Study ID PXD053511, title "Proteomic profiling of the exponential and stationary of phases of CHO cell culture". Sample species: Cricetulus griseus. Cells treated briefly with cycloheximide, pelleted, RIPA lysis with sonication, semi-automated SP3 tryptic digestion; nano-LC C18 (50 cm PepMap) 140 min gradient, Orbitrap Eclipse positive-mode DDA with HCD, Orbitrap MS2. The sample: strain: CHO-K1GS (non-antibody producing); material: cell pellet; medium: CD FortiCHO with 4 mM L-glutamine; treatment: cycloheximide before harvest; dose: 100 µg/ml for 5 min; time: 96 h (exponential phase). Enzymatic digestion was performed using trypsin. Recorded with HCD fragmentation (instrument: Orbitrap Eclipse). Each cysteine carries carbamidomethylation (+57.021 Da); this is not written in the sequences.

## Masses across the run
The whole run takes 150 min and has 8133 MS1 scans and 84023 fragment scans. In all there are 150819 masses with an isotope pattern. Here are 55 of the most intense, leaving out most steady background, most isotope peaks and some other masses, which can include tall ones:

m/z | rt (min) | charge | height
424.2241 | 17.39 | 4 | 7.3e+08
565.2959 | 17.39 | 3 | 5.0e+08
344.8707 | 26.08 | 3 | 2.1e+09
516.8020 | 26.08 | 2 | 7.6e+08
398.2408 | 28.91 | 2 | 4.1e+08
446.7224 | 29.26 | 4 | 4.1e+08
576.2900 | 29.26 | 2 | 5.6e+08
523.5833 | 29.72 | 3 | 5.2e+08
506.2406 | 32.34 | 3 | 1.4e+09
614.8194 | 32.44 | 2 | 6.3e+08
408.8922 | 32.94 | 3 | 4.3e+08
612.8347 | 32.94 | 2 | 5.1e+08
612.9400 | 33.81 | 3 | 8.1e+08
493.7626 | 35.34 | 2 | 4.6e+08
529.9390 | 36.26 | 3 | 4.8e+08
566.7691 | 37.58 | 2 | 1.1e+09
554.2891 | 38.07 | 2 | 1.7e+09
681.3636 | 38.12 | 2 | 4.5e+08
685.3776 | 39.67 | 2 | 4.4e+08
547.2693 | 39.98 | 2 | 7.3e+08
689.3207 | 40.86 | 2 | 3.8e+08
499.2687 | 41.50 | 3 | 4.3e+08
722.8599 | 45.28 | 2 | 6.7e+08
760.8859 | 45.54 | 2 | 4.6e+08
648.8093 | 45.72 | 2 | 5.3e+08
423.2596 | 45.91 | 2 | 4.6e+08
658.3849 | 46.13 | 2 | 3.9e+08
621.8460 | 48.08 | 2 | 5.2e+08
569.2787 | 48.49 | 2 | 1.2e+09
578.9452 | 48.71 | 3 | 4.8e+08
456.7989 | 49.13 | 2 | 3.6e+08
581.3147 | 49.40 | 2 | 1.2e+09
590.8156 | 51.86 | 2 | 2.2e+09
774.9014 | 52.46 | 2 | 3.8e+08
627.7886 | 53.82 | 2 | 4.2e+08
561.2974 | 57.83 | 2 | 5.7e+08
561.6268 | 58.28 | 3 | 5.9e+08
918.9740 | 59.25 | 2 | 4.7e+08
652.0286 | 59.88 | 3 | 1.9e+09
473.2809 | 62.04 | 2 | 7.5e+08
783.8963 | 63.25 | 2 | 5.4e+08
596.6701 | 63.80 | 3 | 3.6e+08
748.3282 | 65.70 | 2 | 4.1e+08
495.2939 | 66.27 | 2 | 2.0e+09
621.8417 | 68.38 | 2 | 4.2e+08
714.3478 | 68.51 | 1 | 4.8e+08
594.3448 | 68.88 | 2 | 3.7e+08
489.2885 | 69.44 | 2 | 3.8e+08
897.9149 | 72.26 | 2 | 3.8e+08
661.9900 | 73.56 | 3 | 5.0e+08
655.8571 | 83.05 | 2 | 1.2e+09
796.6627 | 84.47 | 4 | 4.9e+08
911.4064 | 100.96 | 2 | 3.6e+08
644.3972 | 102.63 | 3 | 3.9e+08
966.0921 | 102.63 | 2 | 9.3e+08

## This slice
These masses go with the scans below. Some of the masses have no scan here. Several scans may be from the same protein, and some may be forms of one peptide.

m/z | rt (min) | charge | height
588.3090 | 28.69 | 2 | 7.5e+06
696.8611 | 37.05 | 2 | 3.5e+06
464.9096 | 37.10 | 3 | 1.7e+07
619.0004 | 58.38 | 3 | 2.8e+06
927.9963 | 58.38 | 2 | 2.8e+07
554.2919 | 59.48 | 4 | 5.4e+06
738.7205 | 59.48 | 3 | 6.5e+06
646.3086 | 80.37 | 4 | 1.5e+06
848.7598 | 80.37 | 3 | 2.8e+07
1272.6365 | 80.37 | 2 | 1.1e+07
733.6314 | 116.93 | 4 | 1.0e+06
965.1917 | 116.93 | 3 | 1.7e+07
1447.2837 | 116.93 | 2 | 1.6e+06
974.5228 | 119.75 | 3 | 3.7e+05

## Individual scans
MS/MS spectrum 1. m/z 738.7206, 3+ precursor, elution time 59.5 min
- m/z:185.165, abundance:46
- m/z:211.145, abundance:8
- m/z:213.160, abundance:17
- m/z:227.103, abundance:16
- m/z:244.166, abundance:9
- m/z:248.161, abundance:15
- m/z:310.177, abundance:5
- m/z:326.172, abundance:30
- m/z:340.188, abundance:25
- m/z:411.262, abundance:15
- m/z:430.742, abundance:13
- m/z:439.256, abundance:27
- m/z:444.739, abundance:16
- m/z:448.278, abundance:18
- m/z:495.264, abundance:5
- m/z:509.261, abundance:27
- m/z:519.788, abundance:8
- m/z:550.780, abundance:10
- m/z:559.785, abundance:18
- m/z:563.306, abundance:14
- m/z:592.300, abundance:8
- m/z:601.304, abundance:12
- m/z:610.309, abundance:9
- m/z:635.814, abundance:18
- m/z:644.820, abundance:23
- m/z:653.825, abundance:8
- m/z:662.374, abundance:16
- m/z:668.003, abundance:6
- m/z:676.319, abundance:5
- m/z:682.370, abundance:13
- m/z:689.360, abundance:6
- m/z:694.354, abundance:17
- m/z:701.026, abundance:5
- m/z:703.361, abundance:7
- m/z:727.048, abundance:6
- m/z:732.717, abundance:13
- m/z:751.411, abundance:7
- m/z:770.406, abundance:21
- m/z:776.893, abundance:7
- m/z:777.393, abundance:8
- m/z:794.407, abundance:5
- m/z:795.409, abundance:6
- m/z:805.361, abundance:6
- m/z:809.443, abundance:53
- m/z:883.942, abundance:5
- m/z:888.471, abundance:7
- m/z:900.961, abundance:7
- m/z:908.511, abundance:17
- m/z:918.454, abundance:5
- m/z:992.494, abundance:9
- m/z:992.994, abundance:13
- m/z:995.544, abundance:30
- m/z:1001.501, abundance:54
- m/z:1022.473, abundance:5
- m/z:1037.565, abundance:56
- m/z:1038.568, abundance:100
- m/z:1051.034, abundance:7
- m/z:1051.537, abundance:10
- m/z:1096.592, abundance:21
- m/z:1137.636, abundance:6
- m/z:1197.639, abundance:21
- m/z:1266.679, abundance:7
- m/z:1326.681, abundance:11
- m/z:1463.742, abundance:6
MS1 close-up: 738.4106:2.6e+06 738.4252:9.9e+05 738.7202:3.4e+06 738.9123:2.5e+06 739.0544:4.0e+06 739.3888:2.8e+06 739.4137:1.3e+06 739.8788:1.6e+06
Peaks accounted for: 248.161 = y2; 448.278 = y4; 563.306 = y5; 662.374 = y6; 809.443 = y7; 908.511 = y8; 995.544 = y9; 1096.592 = y10; 1197.639 = y11; 1326.681 = y12; 1463.742 = y13; 900.961 = y16²⁺; 1001.501 = y18²⁺; 668.003 = y18³⁺; 1051.034 = y19²⁺; 701.026 = y19³⁺; 213.160 = b2; 751.411 = b7; 888.471 = b8; 444.739 = b8²⁺; 509.261 = b9²⁺; 559.785 = b10²⁺; 610.309 = b11²⁺; 653.825 = b12²⁺; 703.361 = b13²⁺; 776.893 = b14²⁺; 883.942 = b16²⁺; 992.494 = y18-H2O²⁺; 992.994 = y18-NH3²⁺; 550.780 = b10-H2O²⁺; 601.304 = b11-H2O²⁺; 644.820 = b12-H2O²⁺; 694.354 = b13-H2O²⁺; 918.454 = b17-H2O²⁺; 185.165 = a2; 732.717 = precursor-H2O³⁺; 777.393 = b14²⁺ iso1; 1051.537 = y19²⁺ iso1
Putative peptide: LVSNHSLHETTSVFVDSLTK
Conf.: firm
Next best: nothing close
From: Filamin, alpha (Flna, A0A8C2LZW1)
Another precursor seems to contribute: IPEVPAVPATDAAPK [z=2] - 211.145 = b2; 244.166 = y2; 340.188 = b3; 439.256 = b4; 770.406 = y8; 1037.565 = y11

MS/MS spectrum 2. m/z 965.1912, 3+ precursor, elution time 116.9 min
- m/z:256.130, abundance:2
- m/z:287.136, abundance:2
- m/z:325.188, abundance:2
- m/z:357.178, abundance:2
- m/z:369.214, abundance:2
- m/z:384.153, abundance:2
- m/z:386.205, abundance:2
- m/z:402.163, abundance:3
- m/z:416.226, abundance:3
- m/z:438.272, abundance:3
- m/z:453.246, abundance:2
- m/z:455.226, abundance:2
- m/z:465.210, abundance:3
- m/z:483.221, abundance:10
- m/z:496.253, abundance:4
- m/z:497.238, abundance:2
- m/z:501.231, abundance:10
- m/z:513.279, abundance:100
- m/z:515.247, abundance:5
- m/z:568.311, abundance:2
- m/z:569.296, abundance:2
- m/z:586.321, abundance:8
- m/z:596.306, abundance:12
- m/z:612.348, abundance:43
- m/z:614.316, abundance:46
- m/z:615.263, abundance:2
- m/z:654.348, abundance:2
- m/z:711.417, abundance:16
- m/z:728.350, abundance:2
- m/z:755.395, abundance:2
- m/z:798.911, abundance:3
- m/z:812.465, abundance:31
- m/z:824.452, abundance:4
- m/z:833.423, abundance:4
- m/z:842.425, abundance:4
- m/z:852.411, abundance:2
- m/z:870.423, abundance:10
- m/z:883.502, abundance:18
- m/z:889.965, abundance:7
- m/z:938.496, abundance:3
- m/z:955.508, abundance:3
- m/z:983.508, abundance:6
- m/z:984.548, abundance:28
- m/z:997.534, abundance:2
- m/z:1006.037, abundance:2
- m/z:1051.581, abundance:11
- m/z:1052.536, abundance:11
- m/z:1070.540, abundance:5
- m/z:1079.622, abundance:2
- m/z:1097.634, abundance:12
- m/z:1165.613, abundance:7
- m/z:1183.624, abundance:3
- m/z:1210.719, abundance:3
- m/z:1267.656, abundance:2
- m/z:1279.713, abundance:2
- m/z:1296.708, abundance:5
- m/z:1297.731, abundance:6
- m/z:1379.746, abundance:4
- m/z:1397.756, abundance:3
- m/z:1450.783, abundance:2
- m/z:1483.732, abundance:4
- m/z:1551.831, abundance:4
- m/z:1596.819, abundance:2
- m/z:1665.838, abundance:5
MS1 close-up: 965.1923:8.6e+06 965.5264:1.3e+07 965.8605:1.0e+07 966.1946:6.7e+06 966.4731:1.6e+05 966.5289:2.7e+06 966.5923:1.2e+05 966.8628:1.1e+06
Peaks accounted for: 416.226 = y4; 513.279 = y5; 612.348 = y6; 711.417 = y7; 812.465 = y8; 883.502 = y9; 984.548 = y10; 1097.634 = y11; 1210.719 = y12; 1397.756 = y28²⁺; 386.205 = b5; 501.231 = b6; 614.316 = b7; 824.452 = b9; 938.496 = b10; 1051.581 = b11; 1267.656 = b13; 1483.732 = b15; 1596.819 = b16; 496.253 = y5-NH3; 1079.622 = y11-H2O; 483.221 = b6-H2O; 596.306 = b7-H2O; 1665.838 = b17-H2O; 586.321 = a7; 287.136 = internal GSAA; 325.188 = internal PIN; 438.272 = internal IPIN; 654.348 = internal PINISE
Putative peptide: VGSAADIPINISETDLSLLTATVVPPSGR
Conf.: firm
Next best: nothing close
From: Filamin, alpha (Flna, A0A8C2LZW1)

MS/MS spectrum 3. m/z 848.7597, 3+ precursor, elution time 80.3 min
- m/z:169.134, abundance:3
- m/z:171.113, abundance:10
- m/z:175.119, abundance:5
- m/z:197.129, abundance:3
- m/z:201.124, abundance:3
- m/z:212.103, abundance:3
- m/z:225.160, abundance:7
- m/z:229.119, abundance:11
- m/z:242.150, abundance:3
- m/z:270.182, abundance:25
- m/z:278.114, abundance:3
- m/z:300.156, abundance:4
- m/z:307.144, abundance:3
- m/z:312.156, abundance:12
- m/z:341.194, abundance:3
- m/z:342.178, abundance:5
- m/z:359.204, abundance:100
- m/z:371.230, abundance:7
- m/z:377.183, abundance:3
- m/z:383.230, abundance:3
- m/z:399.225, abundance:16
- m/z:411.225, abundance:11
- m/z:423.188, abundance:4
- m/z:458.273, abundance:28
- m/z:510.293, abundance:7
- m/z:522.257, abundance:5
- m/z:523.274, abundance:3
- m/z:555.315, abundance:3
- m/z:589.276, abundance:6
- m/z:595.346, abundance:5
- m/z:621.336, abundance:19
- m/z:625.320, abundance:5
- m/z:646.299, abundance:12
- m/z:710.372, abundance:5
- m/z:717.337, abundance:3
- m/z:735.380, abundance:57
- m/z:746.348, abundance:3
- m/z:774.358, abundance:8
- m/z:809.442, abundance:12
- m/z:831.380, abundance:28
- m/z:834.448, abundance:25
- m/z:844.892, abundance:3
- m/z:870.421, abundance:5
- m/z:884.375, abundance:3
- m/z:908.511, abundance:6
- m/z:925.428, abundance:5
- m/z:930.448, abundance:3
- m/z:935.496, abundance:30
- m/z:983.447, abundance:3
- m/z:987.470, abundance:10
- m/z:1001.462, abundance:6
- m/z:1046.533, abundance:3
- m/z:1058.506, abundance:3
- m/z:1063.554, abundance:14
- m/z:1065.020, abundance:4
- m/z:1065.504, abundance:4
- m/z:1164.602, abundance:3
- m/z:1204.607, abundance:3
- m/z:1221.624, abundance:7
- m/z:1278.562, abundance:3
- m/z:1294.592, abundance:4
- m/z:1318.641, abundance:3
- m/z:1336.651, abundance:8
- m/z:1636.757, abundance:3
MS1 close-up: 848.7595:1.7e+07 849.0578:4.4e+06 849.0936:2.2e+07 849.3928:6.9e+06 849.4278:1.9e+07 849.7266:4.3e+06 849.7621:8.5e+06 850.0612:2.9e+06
Peaks accounted for: 175.119 = y1; 359.204 = y3; 458.273 = y4; 621.336 = y5; 735.380 = y6; 834.448 = y7; 935.496 = y8; 1063.554 = y9; 1164.602 = y10; 1221.624 = y11; 1336.651 = y12; 1636.757 = y15; 171.113 = b2; 270.182 = b3; 399.225 = b4; 595.346 = b6; 710.372 = b7; 809.442 = b8; 908.511 = b9; 341.194 = y3-H2O; 342.178 = y3-NH3; 1046.533 = y9-NH3; 523.274 = y9-H2O²⁺; 1204.607 = y11-NH3; 1318.641 = y12-H2O; 1065.020 = y20-NH3²⁺; 371.230 = a4; 169.134 = internal PV-CO; 197.129 = internal PV; 201.124 = internal TV; 229.119 = internal VE; 278.114 = internal NY; 312.156 = internal PVD; 377.183 = internal VNY; 411.225 = internal PVDV; 510.293 = internal PVDVV; 625.320 = internal PVDVVD
Putative peptide: GLVEPVDVVDNADGTQTVNYVPSR
Conf.: firm
Next best: nothing close
From: Filamin, alpha (Flna, A0A8C2LZW1)
Another precursor seems to contribute: LQEALDAEMLEDEAGVGGAGPGGACK [z=3] - 242.150 = b2; 307.144 = y2; 555.315 = b5; 589.276 = y6; 646.299 = y7; 717.337 = y8; 774.358 = y9; 831.380 = y10; 870.421 = b8; 930.448 = y11; 987.470 = y12; 1001.462 = b9; 1058.506 = y13

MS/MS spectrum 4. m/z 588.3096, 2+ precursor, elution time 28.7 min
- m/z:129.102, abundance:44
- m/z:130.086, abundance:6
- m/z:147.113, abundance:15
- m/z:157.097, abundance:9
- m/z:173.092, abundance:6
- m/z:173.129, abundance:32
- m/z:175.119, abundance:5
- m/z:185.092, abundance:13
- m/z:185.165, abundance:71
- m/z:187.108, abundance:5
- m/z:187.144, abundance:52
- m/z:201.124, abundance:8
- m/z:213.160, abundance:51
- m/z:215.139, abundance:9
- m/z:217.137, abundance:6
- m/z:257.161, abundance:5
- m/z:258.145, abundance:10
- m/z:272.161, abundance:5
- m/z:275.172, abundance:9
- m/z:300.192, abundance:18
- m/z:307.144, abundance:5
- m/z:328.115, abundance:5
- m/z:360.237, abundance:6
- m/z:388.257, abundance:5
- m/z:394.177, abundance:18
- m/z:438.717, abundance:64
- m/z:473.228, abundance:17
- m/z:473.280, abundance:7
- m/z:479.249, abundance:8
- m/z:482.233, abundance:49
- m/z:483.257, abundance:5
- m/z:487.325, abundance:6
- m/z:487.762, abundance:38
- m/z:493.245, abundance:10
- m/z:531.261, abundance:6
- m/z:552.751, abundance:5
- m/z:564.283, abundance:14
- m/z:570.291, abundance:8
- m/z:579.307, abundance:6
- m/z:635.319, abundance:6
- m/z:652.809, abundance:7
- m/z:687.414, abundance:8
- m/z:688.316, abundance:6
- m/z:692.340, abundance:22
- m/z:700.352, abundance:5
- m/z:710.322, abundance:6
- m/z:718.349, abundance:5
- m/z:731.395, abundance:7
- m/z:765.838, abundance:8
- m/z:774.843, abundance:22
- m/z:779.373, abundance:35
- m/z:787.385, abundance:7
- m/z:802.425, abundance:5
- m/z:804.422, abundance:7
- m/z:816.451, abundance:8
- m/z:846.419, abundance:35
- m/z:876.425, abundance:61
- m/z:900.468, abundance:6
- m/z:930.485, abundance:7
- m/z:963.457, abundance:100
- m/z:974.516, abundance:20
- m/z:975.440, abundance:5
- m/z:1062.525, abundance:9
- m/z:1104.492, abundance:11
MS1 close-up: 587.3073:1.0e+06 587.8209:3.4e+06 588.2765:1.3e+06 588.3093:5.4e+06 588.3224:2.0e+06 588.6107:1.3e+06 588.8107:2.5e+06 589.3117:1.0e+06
Peaks accounted for: 147.113 = y1; 307.144 = y2; 394.177 = y3; 493.245 = y4; 564.283 = y5; 635.319 = y6; 692.340 = y7; 779.373 = y8; 876.425 = y9; 438.717 = y9²⁺; 963.457 = y10; 482.233 = y10²⁺; 1062.525 = y11; 213.160 = b2; 300.192 = b3; 129.102 = y1-H2O; 130.086 = y1-NH3; 473.228 = y10-H2O²⁺; 185.165 = a2; 579.307 = precursor-H2O²⁺; 157.097 = internal SP-CO; 185.092 = internal SP; 187.108 = internal VS; 258.145 = internal AVS; 483.257 = internal PSGAAV
Putative peptide: IVSPSGAAVSCK
Conf.: firm
Next best: nothing close
From: Filamin, alpha (Flna, A0A8C2LZW1)
Another precursor seems to contribute: SLKDEDVLQK [z=2] - 201.124 = b2; 275.172 = y2; 388.257 = y3; 487.325 = y4; 688.316 = b6; 731.395 = y6; 787.385 = b7; 846.419 = y7; 900.468 = b8; 974.516 = y8

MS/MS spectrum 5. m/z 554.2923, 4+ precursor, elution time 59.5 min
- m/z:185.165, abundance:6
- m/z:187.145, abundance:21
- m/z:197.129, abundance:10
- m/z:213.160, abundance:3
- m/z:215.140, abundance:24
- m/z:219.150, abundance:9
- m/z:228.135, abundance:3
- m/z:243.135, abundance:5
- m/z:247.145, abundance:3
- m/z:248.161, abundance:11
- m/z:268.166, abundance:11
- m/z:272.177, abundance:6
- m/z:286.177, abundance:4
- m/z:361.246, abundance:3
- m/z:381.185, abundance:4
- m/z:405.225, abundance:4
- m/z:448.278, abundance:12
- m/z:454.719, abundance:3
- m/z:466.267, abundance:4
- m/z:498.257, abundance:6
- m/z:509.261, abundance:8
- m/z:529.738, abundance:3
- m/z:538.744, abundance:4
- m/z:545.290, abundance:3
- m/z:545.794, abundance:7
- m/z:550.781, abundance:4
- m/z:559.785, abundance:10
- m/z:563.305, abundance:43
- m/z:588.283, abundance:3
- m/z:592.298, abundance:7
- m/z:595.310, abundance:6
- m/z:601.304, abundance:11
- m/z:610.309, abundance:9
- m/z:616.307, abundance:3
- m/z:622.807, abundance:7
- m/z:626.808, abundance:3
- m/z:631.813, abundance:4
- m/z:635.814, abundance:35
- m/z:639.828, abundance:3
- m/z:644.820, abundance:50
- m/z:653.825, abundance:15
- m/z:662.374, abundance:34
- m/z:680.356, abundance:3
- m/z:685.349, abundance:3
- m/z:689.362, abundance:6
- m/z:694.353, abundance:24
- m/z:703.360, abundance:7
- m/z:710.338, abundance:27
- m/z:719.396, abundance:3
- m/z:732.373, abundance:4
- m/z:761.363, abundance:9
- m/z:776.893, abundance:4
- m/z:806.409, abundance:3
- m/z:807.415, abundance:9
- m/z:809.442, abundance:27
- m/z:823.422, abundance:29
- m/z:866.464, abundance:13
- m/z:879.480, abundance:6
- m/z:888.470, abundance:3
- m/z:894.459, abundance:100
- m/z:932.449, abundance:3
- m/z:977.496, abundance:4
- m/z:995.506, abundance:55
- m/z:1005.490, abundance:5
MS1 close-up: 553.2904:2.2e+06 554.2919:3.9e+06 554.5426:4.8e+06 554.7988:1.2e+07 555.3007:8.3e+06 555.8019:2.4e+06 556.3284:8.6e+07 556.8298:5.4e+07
The same neutral mass as scan 1, in a different charge state and at about the same time. Recurring here: that scan's b12²⁺, b13²⁺, b14²⁺, y2, y4, y5, y6 and y7.
Peaks accounted for: 248.161 = y2; 361.246 = y3; 448.278 = y4; 563.305 = y5; 662.374 = y6; 809.442 = y7; 405.225 = y7²⁺; 732.373 = y13²⁺; 213.160 = b2; 888.470 = b8; 509.261 = b9²⁺; 559.785 = b10²⁺; 610.309 = b11²⁺; 653.825 = b12²⁺; 703.360 = b13²⁺; 776.893 = b14²⁺; 545.290 = y5-H2O; 823.422 = y15-H2O²⁺; 550.781 = b10-H2O²⁺; 601.304 = b11-H2O²⁺; 644.820 = b12-H2O²⁺; 694.353 = b13-H2O²⁺; 185.165 = a2; 219.150 = internal VF-CO; 247.145 = internal VF
Putative peptide: LVSNHSLHETTSVFVDSLTK
Conf.: firm
Next best: nothing close
From: Filamin, alpha (Flna, A0A8C2LZW1)
Another precursor seems to contribute: ITALDEFATK [z=2] - 215.140 = b2; 286.177 = b3; 466.267 = y4; 595.310 = y5; 710.338 = y6; 894.459 = y8; 995.506 = y9

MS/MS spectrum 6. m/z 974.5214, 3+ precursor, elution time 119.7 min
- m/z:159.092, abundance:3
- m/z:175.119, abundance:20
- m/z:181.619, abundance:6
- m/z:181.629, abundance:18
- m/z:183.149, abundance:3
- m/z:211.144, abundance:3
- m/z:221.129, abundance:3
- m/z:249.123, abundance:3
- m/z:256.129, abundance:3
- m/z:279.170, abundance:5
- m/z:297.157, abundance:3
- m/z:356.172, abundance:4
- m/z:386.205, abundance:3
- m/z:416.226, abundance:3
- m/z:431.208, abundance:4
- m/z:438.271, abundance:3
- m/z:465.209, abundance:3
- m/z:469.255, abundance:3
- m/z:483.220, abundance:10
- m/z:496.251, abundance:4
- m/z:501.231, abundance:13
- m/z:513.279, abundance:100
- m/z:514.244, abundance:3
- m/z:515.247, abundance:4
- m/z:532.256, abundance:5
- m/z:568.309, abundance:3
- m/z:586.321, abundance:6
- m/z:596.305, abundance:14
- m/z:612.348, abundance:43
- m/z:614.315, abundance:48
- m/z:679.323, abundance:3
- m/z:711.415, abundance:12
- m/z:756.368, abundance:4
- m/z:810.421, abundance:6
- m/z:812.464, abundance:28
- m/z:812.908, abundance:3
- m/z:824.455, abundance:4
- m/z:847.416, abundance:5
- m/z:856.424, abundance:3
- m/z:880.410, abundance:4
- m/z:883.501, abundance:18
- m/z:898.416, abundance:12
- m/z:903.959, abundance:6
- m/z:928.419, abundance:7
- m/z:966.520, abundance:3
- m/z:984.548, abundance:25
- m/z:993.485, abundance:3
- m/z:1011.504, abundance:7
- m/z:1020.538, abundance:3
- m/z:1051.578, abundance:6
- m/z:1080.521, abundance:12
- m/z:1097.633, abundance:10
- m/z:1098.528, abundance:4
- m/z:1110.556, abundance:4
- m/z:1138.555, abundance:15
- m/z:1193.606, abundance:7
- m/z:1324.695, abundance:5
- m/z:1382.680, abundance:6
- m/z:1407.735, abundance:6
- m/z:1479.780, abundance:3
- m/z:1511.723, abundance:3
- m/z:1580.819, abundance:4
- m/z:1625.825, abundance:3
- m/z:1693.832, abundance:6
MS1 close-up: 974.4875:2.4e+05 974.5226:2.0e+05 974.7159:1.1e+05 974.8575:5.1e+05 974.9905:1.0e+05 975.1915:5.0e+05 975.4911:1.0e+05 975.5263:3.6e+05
Against scan 2, the neutral mass is about 27.99 Da heavier. Recurring here: that scan's y4, y5, y6, y7, y8, y9, y10 and y11. Shifted by that mass: that scan's b15 to 1511.723.
Peaks accounted for: 175.119 = y1; 416.226 = y4; 513.279 = y5; 612.348 = y6; 711.415 = y7; 812.464 = y8; 883.501 = y9; 984.548 = y10; 1097.633 = y11; 386.205 = b5; 501.231 = b6; 614.315 = b7; 824.455 = b9; 1051.578 = b11; 1511.723 = b15; 496.251 = y5-NH3; 297.157 = b4-H2O; 483.220 = b6-H2O; 596.305 = b7-H2O; 1693.832 = b17-H2O; 586.321 = a7; 183.149 = internal IP-CO; 211.144 = internal IP; 438.271 = internal IPIN
Putative peptide: VGSAADIPINIS[+27.9949]ETDLSLLTATVVPPSGR
Conf.: tentative
Next best: VGSAADIPINISET[+27.9949]DLSLLTATVVPPSGR [speculative]
From: Filamin, alpha (Flna, A0A8C2LZW1)

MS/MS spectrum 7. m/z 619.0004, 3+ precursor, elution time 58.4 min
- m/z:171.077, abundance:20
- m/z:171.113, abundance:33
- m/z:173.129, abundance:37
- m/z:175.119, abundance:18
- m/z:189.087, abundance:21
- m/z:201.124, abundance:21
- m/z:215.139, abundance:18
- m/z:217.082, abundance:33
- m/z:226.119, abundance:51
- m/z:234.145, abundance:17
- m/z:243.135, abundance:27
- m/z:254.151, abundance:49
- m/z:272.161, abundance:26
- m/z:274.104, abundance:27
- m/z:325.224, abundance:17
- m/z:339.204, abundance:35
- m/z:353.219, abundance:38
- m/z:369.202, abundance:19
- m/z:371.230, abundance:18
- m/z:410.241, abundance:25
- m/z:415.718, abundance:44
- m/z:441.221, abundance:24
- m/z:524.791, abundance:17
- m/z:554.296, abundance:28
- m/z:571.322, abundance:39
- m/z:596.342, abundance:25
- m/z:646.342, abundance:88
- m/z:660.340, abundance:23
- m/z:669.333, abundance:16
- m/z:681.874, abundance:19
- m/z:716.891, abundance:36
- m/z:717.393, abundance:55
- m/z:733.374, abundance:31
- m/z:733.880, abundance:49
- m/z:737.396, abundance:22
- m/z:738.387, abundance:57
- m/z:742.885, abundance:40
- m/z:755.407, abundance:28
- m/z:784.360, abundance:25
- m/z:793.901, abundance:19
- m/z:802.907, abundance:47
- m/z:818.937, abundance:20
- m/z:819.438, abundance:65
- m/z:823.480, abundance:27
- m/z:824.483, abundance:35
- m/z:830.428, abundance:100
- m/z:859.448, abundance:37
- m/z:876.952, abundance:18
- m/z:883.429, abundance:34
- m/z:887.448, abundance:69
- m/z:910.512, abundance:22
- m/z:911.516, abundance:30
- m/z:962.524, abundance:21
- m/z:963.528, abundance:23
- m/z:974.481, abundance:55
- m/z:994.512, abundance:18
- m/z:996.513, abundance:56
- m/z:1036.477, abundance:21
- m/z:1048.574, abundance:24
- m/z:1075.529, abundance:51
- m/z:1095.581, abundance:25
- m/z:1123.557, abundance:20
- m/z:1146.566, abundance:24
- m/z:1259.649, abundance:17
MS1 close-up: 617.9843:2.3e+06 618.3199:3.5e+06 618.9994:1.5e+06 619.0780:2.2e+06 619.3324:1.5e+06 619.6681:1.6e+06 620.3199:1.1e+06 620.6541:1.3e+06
Peaks accounted for: 234.145 = y2; 646.342 = y6; 733.374 = y7; 830.428 = y8; 415.718 = y8²⁺; 887.448 = y9; 974.481 = y10; 1075.529 = y11; 1146.566 = y12; 1259.649 = y13; 742.885 = y15²⁺; 171.113 = b2; 272.161 = b3; 371.230 = b4; 596.342 = b6; 733.880 = y15-H2O²⁺; 254.151 = b3-H2O; 353.219 = b4-H2O; 339.204 = internal PQL; 410.241 = internal PQLA
Putative peptide: VATVPQLATSGPSPTDVSK
Conf.: firm
Next best: nothing close
From: Filamin, alpha (Flna, A0A8C2LZW1)
Another precursor seems to contribute: KLQSNPSLEGVSHVIVDEVHER [z=4] - 175.119 = y1; 441.221 = y3; 571.322 = b5; 669.333 = y5; 755.407 = b7; 784.360 = y6; 883.429 = y7; 996.513 = y8; 1095.581 = y9

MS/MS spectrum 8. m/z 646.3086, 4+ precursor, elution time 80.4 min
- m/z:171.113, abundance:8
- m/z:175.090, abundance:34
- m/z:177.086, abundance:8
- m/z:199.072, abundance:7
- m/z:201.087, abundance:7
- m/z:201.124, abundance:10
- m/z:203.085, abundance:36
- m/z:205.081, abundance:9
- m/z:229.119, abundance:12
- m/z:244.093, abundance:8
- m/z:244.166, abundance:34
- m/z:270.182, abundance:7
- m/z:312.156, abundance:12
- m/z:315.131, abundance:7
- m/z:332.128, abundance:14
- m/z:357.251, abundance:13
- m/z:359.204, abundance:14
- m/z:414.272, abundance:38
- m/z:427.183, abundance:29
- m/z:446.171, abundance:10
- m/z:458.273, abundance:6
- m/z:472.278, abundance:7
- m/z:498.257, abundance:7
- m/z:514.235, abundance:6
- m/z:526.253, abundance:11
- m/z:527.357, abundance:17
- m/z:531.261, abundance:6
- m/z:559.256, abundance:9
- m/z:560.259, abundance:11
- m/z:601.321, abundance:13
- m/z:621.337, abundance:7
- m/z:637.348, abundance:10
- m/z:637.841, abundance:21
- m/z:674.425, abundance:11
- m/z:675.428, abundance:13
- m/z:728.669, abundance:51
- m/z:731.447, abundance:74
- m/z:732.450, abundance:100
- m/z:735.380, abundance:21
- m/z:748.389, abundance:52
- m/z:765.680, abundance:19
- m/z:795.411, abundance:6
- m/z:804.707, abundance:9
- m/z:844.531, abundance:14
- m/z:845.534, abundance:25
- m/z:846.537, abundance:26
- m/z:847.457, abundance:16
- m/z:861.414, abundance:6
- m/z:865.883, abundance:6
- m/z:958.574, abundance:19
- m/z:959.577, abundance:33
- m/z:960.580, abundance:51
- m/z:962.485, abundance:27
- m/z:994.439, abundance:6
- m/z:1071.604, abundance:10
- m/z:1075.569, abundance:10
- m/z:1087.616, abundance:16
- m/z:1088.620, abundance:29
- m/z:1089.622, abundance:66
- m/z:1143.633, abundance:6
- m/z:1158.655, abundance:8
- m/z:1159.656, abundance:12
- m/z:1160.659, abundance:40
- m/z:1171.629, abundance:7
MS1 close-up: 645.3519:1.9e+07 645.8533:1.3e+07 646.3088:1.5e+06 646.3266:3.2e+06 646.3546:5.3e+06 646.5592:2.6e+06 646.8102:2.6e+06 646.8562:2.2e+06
Peaks accounted for: 359.204 = y3; 458.273 = y4; 621.337 = y5; 735.380 = y6; 994.439 = y18²⁺; 171.113 = b2; 270.182 = b3; 861.414 = precursor³⁺
Putative peptide: GLVEPVDVVDNADGTQTVNYVPSR and a calcium ion in place of two protons (+37.947 Da), position not fixed by the fragments
Conf.: tentative
Next best: nothing close
From: Filamin, alpha (Flna, A0A8C2LZW1), if the peptide is right

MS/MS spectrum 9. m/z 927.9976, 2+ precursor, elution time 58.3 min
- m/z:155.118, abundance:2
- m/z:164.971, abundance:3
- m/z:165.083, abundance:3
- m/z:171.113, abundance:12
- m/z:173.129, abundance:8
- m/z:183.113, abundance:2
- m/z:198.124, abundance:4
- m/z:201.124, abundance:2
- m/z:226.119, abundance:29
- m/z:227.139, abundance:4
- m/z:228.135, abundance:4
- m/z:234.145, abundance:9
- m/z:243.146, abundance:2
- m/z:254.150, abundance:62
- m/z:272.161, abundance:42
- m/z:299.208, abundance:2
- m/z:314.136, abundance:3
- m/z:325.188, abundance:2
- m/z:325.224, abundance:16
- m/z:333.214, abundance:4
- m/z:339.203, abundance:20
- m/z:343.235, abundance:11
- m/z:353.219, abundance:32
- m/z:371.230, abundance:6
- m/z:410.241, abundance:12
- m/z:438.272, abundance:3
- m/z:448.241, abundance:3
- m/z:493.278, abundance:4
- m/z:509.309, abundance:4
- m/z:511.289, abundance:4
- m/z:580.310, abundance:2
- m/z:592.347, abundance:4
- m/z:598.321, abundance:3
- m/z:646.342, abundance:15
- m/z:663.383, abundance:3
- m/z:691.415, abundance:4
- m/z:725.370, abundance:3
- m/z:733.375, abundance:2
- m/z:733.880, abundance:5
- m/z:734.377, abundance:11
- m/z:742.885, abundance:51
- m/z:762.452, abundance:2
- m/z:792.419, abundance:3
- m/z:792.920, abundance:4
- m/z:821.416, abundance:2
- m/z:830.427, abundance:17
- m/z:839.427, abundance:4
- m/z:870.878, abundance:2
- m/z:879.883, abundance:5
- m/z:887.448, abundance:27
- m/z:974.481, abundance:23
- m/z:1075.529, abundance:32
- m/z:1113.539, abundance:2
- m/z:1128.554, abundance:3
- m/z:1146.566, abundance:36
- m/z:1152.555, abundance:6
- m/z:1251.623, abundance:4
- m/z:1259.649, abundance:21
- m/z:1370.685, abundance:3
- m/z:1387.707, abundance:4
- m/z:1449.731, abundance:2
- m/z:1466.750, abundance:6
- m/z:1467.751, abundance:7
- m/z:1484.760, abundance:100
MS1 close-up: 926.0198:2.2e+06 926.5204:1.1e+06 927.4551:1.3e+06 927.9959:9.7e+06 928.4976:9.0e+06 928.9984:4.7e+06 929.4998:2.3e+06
The same neutral mass as scan 7, in a different charge state and at about the same time. The peaks in common include scan 7's y7, y8, y9, y10, y11, y12, y13 and y15²⁺.
Peaks accounted for: 234.145 = y2; 333.214 = y3; 448.241 = y4; 646.342 = y6; 733.375 = y7; 830.427 = y8; 887.448 = y9; 974.481 = y10; 1075.529 = y11; 1146.566 = y12; 1259.649 = y13; 1387.707 = y14; 1484.760 = y15; 742.885 = y15²⁺; 792.419 = y16²⁺; 171.113 = b2; 272.161 = b3; 371.230 = b4; 1128.554 = y12-H2O; 1370.685 = y14-NH3; 1466.750 = y15-H2O; 733.880 = y15-H2O²⁺; 734.377 = y15-NH3²⁺; 254.150 = b3-H2O; 353.219 = b4-H2O; 691.415 = b7-H2O; 762.452 = b8-H2O; 343.235 = a4; 173.129 = internal TV-CO; 183.113 = internal TV-H2O; 198.124 = internal PQ-CO; 201.124 = internal TV; 226.119 = internal PQ; 314.136 = internal PTD; 325.188 = internal VPQ; 339.203 = internal PQL; 410.241 = internal PQLA; 438.272 = internal VPQL; 511.289 = internal PQLAT; 598.321 = internal PQLATS; 792.920 = y16²⁺ iso1; 1467.751 = y15-H2O iso1
Putative peptide: VATVPQLATSGPSPTDVSK
Conf.: firm
Next best: nothing close
From: Filamin, alpha (Flna, A0A8C2LZW1)

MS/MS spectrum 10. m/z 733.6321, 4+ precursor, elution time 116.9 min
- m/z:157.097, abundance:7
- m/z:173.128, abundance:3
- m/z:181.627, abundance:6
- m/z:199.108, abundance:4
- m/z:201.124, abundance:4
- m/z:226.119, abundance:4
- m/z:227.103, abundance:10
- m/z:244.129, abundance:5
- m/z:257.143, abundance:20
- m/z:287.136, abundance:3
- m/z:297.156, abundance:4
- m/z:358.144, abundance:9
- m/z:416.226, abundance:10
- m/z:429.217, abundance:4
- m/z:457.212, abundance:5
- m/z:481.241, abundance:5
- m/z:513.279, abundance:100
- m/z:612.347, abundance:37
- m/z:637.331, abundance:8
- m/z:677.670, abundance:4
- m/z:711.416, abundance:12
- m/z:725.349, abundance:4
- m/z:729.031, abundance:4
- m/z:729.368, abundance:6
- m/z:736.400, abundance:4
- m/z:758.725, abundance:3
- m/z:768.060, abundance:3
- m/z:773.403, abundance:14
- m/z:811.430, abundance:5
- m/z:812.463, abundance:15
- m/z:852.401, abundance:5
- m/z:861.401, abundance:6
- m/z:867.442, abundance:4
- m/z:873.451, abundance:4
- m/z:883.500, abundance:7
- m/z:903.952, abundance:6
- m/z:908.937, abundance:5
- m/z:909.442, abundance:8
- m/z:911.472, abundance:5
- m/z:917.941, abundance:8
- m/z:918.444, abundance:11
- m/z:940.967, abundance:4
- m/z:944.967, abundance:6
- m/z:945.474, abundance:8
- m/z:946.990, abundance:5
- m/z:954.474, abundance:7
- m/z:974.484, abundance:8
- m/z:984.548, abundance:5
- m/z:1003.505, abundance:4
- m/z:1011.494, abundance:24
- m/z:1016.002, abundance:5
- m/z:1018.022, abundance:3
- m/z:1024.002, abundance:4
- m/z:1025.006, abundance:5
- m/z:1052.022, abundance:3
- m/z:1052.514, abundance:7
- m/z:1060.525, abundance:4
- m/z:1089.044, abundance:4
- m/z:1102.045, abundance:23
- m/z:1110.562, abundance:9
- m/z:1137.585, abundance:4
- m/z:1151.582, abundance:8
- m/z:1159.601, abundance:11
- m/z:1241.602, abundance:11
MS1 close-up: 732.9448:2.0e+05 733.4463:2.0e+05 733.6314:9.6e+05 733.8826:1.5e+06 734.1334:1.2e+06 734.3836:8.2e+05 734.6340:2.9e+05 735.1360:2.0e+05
Peaks accounted for: 416.226 = y4; 513.279 = y5; 257.143 = y5²⁺; 612.347 = y6; 711.416 = y7; 812.463 = y8; 883.500 = y9; 984.548 = y10; 940.967 = y18²⁺; 1159.601 = y22²⁺; 157.097 = b2; 244.129 = b3; 226.119 = b3-H2O; 297.156 = b4-H2O; 729.368 = precursor-NH3⁴⁺; 173.128 = internal IS-CO; 201.124 = internal IS; 287.136 = internal GSAA
Putative peptide: VGSAADIPINISETDLSLLTATVVPPSGR with a calcium ion in place of two protons (+37.947 Da); the site is not settled
Conf.: tentative
Next best: nothing close
From: Filamin, alpha (Flna, A0A8C2LZW1), if the peptide is right

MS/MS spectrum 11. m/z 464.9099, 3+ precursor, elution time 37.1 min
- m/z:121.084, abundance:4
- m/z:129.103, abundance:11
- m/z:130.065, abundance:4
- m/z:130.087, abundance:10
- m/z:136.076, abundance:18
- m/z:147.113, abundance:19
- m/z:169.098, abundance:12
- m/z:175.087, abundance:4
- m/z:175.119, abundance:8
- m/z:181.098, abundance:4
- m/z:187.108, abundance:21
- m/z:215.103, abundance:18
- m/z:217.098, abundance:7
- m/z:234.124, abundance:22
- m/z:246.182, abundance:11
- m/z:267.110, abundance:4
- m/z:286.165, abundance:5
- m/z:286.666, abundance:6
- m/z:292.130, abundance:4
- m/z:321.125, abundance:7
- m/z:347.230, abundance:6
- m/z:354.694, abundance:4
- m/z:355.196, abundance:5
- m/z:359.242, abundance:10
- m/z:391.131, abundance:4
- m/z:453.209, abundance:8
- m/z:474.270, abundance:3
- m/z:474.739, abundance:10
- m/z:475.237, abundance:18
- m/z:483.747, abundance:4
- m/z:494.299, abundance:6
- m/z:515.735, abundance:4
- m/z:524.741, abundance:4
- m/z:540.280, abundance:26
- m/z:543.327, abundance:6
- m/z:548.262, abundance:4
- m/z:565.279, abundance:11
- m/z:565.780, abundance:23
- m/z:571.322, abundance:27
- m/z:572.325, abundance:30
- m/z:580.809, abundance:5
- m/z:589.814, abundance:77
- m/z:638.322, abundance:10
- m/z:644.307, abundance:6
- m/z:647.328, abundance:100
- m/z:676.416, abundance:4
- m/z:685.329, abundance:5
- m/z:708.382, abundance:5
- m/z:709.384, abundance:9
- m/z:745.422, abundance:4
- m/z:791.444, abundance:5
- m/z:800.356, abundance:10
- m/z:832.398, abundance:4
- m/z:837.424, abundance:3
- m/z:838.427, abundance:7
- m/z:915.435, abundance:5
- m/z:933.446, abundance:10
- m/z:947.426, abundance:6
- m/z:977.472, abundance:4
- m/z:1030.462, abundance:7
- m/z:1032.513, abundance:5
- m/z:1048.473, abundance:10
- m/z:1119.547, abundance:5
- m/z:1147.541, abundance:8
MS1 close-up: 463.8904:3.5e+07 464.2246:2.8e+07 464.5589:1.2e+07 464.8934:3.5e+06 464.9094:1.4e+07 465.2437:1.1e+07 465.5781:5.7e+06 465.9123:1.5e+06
Peaks accounted for: 147.113 = y1; 246.182 = y2; 347.230 = y3; 494.299 = y4; 540.280 = y9²⁺; 589.814 = y10²⁺; 647.328 = y11²⁺; 215.103 = b2; 1147.541 = b10; 129.103 = y1-H2O; 130.087 = y1-NH3; 580.809 = y10-H2O²⁺; 638.322 = y11-H2O²⁺; 187.108 = a2; 1119.547 = a10
Putative peptide: VDVGRDQEFTVK
Conf.: firm
Next best: nothing close
From: Filamin, alpha (Flna, A0A8C2LZW1)
Another precursor seems to contribute: NFYQEHPDLAR [z=3] - 175.119 = y1; 359.242 = y3; 474.270 = y4; 571.322 = y5; 708.382 = y6; 837.424 = y7

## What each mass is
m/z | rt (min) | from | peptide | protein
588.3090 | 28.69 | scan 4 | IVSPSGAAVSCK | Flna
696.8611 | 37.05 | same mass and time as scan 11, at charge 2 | VDVGRDQEFTVK | Flna
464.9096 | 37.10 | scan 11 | VDVGRDQEFTVK | Flna
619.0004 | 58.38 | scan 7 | VATVPQLATSGPSPTDVSK | Flna
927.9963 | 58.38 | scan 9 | VATVPQLATSGPSPTDVSK | Flna
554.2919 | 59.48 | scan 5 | LVSNHSLHETTSVFVDSLTK | Flna
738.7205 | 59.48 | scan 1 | LVSNHSLHETTSVFVDSLTK | Flna
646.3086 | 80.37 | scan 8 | GLVEPVDVVDNADGTQTVNYVPSR, carrying a calcium ion in place of two protons (+37.947 Da) at an undetermined site (only a guess) | Flna, if the peptide is right
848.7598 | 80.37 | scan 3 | GLVEPVDVVDNADGTQTVNYVPSR | Flna
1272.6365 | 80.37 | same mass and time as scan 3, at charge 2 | GLVEPVDVVDNADGTQTVNYVPSR | Flna
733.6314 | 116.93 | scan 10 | VGSAADIPINISETDLSLLTATVVPPSGR with a calcium ion in place of two protons (+37.947 Da) (unlocalised) (only a guess) | Flna, if the peptide is right
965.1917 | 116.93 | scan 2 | VGSAADIPINISETDLSLLTATVVPPSGR | Flna
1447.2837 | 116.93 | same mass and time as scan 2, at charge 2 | VGSAADIPINISETDLSLLTATVVPPSGR | Flna
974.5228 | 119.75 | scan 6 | VGSAADIPINIS[+27.9949]ETDLSLLTATVVPPSGR (site uncertain) | Flna

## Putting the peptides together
- Scans 1, 2, 3, 4, 5, 6, 7, 9 and 11: 6 peptides of Filamin, alpha (Flna, A0A8C2LZW1). These scans cover residues 983-994, 1008-1019, 1492-1515, 1965-1993 and 2521-2559 of its 2647 residues. Scans 8 and 10 may belong here too.